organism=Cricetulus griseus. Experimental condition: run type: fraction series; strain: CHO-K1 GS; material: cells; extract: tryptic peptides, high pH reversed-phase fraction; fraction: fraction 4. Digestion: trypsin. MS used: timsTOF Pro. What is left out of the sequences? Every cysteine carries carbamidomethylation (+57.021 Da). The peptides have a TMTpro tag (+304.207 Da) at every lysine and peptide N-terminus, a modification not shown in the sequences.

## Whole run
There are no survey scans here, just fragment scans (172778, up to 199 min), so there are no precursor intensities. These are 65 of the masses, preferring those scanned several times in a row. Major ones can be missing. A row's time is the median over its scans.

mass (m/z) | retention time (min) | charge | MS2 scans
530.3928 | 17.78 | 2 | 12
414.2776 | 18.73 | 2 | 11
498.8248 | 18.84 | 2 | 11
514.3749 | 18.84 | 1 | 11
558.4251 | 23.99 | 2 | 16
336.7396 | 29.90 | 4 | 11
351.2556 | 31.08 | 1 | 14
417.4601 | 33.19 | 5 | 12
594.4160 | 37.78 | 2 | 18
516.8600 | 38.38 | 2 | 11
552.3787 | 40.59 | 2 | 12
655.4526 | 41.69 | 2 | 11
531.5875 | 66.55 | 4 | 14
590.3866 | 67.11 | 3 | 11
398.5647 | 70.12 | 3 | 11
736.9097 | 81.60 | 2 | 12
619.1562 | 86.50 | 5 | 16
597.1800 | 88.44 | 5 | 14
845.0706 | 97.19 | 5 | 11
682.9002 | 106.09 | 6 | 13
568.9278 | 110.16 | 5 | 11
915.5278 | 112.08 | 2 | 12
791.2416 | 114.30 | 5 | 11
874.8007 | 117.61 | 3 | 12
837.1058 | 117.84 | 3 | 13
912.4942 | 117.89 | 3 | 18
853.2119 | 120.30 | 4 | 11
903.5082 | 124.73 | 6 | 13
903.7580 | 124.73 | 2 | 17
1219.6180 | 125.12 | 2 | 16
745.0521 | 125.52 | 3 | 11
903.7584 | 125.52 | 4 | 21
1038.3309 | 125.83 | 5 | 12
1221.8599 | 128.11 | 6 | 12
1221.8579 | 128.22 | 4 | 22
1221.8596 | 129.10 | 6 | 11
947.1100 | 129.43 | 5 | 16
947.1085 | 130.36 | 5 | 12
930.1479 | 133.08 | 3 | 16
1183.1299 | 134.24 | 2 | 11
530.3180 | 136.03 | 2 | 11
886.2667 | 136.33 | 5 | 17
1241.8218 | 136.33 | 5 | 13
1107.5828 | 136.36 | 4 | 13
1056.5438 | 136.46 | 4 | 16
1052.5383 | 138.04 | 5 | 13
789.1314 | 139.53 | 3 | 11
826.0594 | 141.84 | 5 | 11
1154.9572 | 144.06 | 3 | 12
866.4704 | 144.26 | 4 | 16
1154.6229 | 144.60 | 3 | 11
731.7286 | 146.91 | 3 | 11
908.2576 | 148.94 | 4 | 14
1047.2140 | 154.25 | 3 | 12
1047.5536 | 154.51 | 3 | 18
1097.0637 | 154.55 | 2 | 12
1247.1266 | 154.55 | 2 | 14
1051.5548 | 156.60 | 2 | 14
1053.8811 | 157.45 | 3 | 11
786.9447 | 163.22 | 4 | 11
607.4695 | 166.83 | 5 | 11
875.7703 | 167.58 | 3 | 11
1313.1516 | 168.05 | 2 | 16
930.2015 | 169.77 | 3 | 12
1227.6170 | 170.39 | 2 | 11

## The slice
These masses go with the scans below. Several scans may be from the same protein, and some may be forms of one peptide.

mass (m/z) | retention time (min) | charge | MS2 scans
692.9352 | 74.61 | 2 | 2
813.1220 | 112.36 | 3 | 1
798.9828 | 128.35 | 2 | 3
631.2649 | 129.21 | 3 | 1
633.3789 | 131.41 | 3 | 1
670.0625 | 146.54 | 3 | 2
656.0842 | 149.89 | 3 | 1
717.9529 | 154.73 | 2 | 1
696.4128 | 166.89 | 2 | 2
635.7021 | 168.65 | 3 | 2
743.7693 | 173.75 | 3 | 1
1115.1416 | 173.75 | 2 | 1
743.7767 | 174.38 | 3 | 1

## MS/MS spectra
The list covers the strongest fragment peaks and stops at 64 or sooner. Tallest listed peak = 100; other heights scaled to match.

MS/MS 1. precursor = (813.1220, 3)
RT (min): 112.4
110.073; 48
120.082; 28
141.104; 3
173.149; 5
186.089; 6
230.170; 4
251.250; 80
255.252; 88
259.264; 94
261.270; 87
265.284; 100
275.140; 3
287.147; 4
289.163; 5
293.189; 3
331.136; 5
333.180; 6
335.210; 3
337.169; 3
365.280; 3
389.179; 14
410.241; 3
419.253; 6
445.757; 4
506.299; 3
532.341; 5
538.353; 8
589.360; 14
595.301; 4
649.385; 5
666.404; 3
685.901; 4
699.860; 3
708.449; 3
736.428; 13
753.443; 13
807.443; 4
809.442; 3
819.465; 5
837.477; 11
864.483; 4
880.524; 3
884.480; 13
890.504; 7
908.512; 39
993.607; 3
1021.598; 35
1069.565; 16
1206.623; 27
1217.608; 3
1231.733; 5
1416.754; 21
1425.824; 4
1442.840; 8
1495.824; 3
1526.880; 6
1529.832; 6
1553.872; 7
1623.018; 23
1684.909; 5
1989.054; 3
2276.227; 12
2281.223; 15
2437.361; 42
Peak assignments:
  538.353 y(2) +SK
  666.404 y(3) +Q
  753.443 y(4) +S
  884.480 y(5) +M
  1069.565 y(7) +GQ
  1206.623 y(8) +H
  1416.754 y(10) +PL
  1529.832 y(11) +I
  419.253 b(1) +N
  532.341 b(2) +L
  589.360 b(3) +G
  736.428 b(4) +F
  837.477 b(5) +T
  908.512 b(6) +A
  1021.598 b(7) +I
  1231.733 b(9) +PL
  1425.824 b(11) +HG
  1553.872 b(12) +Q
  1684.909 b(13) +M
  649.385 y(3)-NH3
  595.301 y(8)-NH3 2+
  819.465 b(5)-H2O
  890.504 b(6)-H2O
  880.524 a(6)
  993.607 a(7)
  807.443 precursor-NH3 3+
  110.073 imm. H
  120.082 imm. F
Interpretation: NLGFTAIPLHGQMSQSK (high, 99%)

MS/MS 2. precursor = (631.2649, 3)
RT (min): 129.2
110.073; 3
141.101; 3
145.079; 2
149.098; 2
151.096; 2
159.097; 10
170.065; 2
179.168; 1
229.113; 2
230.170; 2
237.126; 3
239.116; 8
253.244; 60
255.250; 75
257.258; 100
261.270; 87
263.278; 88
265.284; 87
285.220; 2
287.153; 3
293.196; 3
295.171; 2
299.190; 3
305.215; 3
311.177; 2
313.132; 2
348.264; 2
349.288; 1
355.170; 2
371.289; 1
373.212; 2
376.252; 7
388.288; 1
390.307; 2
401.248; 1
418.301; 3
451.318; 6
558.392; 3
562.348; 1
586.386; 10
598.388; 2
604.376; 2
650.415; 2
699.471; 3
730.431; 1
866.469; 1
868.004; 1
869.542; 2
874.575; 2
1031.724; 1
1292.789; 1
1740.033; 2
Peak assignments: none
Interpretation: none found

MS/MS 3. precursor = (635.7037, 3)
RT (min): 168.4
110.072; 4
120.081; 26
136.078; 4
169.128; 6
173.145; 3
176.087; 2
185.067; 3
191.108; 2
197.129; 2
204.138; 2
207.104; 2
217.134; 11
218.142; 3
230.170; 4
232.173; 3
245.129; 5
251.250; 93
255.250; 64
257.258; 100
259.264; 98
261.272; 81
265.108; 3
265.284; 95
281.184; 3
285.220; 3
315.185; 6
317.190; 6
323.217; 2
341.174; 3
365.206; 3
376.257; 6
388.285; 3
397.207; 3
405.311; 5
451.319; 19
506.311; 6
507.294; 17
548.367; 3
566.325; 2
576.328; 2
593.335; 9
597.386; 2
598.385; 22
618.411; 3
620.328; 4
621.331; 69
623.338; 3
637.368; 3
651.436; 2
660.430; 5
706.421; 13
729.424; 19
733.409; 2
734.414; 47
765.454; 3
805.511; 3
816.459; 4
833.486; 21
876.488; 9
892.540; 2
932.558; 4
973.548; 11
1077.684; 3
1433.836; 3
Peak assignments:
  451.319 y(1) +K
  598.385 y(2) +F
  729.424 y(3) +M
  876.488 y(4) +F
  973.548 y(5) +P
  376.257 b(1) +A
  507.294 b(2) +M
  621.331 b(3) +N
  734.414 b(4) +I
  833.486 b(5) +V
  932.558 b(6) +V
  816.459 b(5)-NH3
  593.335 a(3)
  706.421 a(4)
  120.081 imm. F
Interpretation: AMNIVVPFMFK (high, 99%)

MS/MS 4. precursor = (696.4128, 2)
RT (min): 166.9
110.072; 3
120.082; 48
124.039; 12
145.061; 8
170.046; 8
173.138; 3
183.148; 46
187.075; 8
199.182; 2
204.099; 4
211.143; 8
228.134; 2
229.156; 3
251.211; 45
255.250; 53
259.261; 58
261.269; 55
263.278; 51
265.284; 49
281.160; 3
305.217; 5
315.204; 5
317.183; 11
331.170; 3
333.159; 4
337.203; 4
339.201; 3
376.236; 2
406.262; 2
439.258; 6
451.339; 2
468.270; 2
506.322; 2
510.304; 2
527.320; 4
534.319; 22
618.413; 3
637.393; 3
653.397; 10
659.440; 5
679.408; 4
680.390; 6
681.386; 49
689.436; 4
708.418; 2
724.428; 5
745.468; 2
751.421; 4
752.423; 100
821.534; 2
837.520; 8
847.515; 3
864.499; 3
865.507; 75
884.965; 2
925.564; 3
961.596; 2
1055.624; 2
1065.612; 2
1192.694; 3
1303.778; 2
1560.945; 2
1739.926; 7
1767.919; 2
Peak assignments:
  204.099 y(2) +NA
  317.183 y(3) +L
  527.320 y(5) +PI
  406.262 b(1) +T
  534.319 b(3) +GA
  681.386 b(4) +F
  752.423 b(5) +A
  865.507 b(6) +L
  187.075 y(2)-NH3
  506.322 a(3)
  653.397 a(4)
  724.428 a(5)
  120.082 imm. F
Interpretation: TGAFALPILNA (high, 99%)

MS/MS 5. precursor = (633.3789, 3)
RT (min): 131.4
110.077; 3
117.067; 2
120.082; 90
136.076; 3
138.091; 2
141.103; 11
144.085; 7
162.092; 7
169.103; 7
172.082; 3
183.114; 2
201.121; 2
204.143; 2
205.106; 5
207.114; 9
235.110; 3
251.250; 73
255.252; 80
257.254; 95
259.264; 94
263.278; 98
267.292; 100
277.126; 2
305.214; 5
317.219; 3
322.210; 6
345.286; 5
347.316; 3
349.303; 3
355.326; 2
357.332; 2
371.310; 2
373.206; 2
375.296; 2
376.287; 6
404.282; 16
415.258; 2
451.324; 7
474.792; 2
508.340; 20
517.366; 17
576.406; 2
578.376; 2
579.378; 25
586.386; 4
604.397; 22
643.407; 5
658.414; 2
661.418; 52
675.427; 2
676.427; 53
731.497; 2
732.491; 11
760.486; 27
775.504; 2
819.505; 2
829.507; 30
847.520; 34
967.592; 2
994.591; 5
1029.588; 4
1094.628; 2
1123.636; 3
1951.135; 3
Peak assignments:
  451.324 y(1) +K
  508.340 y(2) +G
  579.378 y(3) +A
  676.427 y(4) +P
  775.504 y(5) +V
  404.282 b(1) +V
  517.366 b(2) +L
  604.397 b(3) +S
  661.418 b(4) +G
  760.486 b(5) +V
  847.520 b(6) +S
  994.591 b(7) +F
  1123.636 b(8) +E
  586.386 b(3)-H2O
  643.407 b(4)-H2O
  829.507 b(6)-H2O
  376.287 a(1)
  576.406 a(3)
  732.491 a(5)
  120.082 imm. F
  305.214 intact tag
Interpretation: VLSGVSFEVPAGK (high, 99%)

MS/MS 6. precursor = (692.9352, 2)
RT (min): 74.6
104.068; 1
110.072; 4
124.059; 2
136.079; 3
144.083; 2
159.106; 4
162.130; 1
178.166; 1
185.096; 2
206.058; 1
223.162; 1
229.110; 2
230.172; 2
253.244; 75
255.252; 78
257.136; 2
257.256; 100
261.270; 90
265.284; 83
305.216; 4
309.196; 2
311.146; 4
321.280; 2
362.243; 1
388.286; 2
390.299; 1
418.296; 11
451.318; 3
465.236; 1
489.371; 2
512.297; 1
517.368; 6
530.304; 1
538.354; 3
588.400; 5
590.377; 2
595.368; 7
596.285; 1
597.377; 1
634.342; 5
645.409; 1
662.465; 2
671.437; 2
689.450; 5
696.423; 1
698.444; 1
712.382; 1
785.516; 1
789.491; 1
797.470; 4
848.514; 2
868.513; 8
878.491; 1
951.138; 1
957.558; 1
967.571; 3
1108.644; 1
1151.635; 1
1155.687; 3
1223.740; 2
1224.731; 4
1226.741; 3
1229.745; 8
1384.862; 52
Peak assignments:
  451.318 y(1) +K
  538.354 y(2) +S
  595.368 y(3) +G
  696.423 y(4) +T
  797.470 y(5) +T
  868.513 y(6) +A
  967.571 y(7) +V
  418.296 b(1) +L
  517.368 b(2) +V
  588.400 b(3) +A
  689.450 b(4) +T
  671.437 b(4)-H2O
  390.299 a(1)
  489.371 a(2)
  1384.862 precursor
  305.216 intact tag
Interpretation: LVATTGSK (fairly high, 90%)

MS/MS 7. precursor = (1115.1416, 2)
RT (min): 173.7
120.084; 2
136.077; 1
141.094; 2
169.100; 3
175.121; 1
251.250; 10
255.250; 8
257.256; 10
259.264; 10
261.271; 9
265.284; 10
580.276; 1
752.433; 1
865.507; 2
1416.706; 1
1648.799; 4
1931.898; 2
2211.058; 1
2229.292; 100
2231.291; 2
Peak assignments:
  175.121 y(1) +R
  752.433 b(5)
  865.507 b(6) +L
  2229.292 precursor
Interpretation: TGAFALPILNALLETPQR (low, 60%)

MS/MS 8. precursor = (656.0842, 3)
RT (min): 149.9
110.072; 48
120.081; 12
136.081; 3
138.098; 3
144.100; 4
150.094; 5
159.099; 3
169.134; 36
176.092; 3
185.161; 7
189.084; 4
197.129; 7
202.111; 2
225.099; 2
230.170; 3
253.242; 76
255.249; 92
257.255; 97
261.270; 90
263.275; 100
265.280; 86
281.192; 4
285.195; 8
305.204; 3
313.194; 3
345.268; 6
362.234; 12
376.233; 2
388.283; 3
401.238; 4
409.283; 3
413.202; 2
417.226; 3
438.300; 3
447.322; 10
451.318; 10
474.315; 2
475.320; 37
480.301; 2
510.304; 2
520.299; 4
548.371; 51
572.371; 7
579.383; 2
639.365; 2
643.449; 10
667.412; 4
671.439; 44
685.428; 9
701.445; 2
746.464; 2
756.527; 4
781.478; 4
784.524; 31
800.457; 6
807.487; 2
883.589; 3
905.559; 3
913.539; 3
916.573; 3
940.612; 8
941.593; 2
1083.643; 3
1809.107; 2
Peak assignments:
  451.318 y(1) +K
  548.371 y(2) +P
  685.428 y(3) +H
  800.457 y(4) +D
  913.539 y(5) +L
  1083.643 y(7) +GL
  746.464 y(11) 2+
  362.234 b(1) +G
  475.320 b(2) +I
  572.371 b(3) +P
  671.439 b(4) +V
  784.524 b(5) +L
  883.589 b(6) +V
  940.612 b(7) +G
  447.322 a(2)
  643.449 a(4)
  756.527 a(5)
  409.283 int. PVLV
  579.383 int. PVLVGL
  110.072 imm. H
Interpretation: GIPVLVGLLDHPK (high, 99%)

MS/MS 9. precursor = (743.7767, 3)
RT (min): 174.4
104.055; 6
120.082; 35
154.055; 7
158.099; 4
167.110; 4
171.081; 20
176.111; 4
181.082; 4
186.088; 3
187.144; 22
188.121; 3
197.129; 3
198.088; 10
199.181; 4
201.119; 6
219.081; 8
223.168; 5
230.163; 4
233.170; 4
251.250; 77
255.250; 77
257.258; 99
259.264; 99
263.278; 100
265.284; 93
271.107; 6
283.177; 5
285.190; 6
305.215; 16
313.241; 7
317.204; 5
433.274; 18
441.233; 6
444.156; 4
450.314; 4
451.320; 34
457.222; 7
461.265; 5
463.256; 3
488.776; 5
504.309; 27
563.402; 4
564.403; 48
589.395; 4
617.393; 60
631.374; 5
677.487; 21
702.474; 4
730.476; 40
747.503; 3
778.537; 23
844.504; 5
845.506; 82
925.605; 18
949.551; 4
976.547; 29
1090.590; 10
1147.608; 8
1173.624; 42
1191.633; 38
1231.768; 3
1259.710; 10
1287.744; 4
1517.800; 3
Peak assignments:
  451.320 y(1) +K
  564.403 y(2) +L
  677.487 y(3) +L
  778.537 y(4) +T
  925.605 y(5) +F
  433.274 b(1) +Q
  504.309 b(2) +A
  617.393 b(3) +L
  730.476 b(4) +I
  845.506 b(5) +D
  976.547 b(6) +M
  1090.590 b(7) +N
  1191.633 b(8) +T
  1173.624 b(8)-H2O
  589.395 a(3)
  463.256 int. TLFT
  104.055 imm. M
  120.082 imm. F
  305.215 intact tag
Interpretation: QALIDMNTLFTLLK (high, 99%)

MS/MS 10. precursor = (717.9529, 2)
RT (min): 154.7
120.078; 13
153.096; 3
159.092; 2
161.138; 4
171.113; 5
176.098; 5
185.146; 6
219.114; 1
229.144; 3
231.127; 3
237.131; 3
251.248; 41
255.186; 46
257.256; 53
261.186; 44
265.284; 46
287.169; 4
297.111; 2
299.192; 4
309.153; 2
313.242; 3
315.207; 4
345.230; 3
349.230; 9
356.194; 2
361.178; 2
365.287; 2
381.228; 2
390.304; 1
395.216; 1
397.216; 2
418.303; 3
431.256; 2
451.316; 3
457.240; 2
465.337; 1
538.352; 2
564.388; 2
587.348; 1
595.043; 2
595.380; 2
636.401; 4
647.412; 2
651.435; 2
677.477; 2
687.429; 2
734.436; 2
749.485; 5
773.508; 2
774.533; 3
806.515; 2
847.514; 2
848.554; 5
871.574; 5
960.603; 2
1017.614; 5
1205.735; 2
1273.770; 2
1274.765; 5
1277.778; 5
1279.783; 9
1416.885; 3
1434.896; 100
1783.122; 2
Peak assignments:
  587.348 y(5)
  1017.614 y(9)
  636.401 b(3) +LFA
  749.485 b(4) +L
  848.554 b(5) +V
  356.194 y(3)-NH3
  457.240 y(4)-NH3
  390.304 a(1)
  1434.896 precursor
  120.078 imm. F
Interpretation: LFALVLTPTR (fairly high, 90%)

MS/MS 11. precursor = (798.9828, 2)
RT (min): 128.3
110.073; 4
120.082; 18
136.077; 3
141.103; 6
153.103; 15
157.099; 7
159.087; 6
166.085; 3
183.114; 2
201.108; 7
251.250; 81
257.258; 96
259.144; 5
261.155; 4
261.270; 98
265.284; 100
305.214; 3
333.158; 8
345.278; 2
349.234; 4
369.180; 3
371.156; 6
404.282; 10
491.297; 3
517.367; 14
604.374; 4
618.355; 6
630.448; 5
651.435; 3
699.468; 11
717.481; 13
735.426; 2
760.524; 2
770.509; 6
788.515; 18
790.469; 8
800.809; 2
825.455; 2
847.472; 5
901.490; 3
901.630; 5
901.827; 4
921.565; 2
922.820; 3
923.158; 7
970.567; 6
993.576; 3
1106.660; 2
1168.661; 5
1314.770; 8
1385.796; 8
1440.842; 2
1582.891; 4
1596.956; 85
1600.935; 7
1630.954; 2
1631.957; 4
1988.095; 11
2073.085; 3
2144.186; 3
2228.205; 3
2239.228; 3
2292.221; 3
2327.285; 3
Peak assignments:
  651.435 y(3) +SLK
  993.576 y(6) +ENV
  1106.660 y(7) +L
  491.297 b(1) +W
  604.374 b(2) +L
  847.472 b(4) +EN
  790.469 precursor-NH3 2+
  1596.956 precursor
  305.214 intact tag
Interpretation: WLENVSLK (fairly high, 90%)

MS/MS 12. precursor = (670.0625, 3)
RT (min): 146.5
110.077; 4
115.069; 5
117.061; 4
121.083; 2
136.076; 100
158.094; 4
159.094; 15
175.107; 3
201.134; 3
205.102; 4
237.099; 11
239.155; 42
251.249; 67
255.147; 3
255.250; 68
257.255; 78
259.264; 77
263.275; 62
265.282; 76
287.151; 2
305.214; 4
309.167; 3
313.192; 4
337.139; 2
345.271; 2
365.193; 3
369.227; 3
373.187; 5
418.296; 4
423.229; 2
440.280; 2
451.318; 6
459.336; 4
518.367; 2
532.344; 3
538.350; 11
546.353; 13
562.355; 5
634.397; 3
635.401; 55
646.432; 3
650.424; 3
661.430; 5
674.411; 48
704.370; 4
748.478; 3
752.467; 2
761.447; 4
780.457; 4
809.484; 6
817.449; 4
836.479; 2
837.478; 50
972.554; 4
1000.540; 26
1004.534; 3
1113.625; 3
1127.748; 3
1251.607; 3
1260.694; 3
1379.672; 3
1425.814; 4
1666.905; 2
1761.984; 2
Peak assignments:
  451.318 y(1) +K
  538.350 y(2) +S
  635.401 y(3) +P
  748.478 y(4) +I
  418.296 b(1) +L
  546.353 b(2) +Q
  674.411 b(3) +Q
  837.478 b(4) +Y
  1000.540 b(5) +Y
  1113.625 b(6) +L
  1260.694 b(7) +F
  518.367 a(2)
  809.484 a(4)
  136.076 imm. Y
  305.214 intact tag
Interpretation: LQQYYLFIPSK (high, 99%)

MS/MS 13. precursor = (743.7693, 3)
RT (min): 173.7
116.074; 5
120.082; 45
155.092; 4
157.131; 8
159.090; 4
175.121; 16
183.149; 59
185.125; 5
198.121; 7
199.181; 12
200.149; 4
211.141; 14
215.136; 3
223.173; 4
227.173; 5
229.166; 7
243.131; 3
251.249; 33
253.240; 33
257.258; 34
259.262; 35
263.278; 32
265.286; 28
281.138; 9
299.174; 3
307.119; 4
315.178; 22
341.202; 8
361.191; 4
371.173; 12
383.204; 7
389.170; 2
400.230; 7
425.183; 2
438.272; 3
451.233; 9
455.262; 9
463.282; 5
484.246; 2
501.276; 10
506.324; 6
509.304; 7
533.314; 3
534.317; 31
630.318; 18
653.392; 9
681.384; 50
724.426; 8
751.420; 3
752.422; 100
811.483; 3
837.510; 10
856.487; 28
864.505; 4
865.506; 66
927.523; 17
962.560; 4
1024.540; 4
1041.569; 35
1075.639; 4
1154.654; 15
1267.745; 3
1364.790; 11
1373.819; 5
Against scan 4, the neutral mass is about 837.48 Da heavier. Recurring here: that scan's b(3), b(4), b(5) and b(6). Shifted by that mass: scan 4's y(2) to 1041.569 (y(9) here), y(3) to 1154.654 (y(10) here), y(5) to 1364.790 (y(12) here).
Peak assignments:
  175.121 y(1) +R
  400.230 y(3) +PQ
  501.276 y(4) +T
  630.318 y(5) +E
  856.487 y(7) +LL
  927.523 y(8) +A
  1041.569 y(9) +N
  1154.654 y(10) +L
  1267.745 y(11) +I
  1364.790 y(12) +P
  463.282 b(2) +TG
  534.317 b(3) +A
  681.384 b(4) +F
  752.422 b(5) +A
  865.506 b(6) +L
  962.560 b(7) +P
  1075.639 b(8) +I
  1373.819 b(11) +LNA
  383.204 y(3)-NH3
  484.246 y(4)-NH3
  455.262 y(8)-H2O 2+
  1024.540 y(9)-NH3
  506.324 a(3)
  653.392 a(4)
  724.426 a(5)
  837.510 a(6)
  199.181 int. IL-CO
  227.173 int. IL
  243.131 int. LE
  438.272 int. PILN
  509.304 int. PILNA
  120.082 imm. F
Interpretation: TGAFALPILNALLETPQR (high, 99%)

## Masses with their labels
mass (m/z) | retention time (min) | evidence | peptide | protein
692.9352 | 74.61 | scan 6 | LVATTGSK | rRNA adenine N(6)-methyltransferase (A0A8C2MYZ0)
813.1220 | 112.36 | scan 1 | NLGFTAIPLHGQMSQSK | Probable ATP-dependent RNA helicase DDX47 (G3HB38)
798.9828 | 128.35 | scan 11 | WLENVSLK | rRNA adenine N(6)-methyltransferase (A0A8C2MYZ0)
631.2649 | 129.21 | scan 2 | no label | -
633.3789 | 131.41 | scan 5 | VLSGVSFEVPAGK | Abcb7
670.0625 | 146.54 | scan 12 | LQQYYLFIPSK | Probable ATP-dependent RNA helicase DDX47 (G3HB38)
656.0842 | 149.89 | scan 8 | GIPVLVGLLDHPK | Ctnnd1
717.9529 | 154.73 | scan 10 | LFALVLTPTR | Probable ATP-dependent RNA helicase DDX47 (G3HB38)
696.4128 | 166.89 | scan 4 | TGAFALPILNA | Probable ATP-dependent RNA helicase DDX47 (G3HB38)
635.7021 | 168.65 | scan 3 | AMNIVVPFMFK | Abcb7
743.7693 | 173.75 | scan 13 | TGAFALPILNALLETPQR | Probable ATP-dependent RNA helicase DDX47 (G3HB38)
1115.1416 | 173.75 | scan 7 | TGAFALPILNALLETPQR (uncertain) | Probable ATP-dependent RNA helicase DDX47 (G3HB38), if the peptide is right
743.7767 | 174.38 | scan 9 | QALIDMNTLFTLLK | Abcb7

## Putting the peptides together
- Scans 1, 4, 10, 12 and 13: 5 peptides of Probable ATP-dependent RNA helicase DDX47 (I79_007653, G3HB38). These scans cover residues 206-233, 369-379 and 416-432 of its 586 residues. Scan 7 may belong here too.
- Scans 3, 5 and 9: 3 peptides of Iron-sulfur clusters transporter ABCB7, mitochondrial (Abcb7, A0A8C2MFD7). These scans cover residues 152-162, 436-449 and 487-499 of its 752 residues.
- Scans 6 and 11: 2 peptides of rRNA adenine N(6)-methyltransferase (A0A8C2MYZ0). These scans cover residues 154-161 and 184-191 of its 344 residues.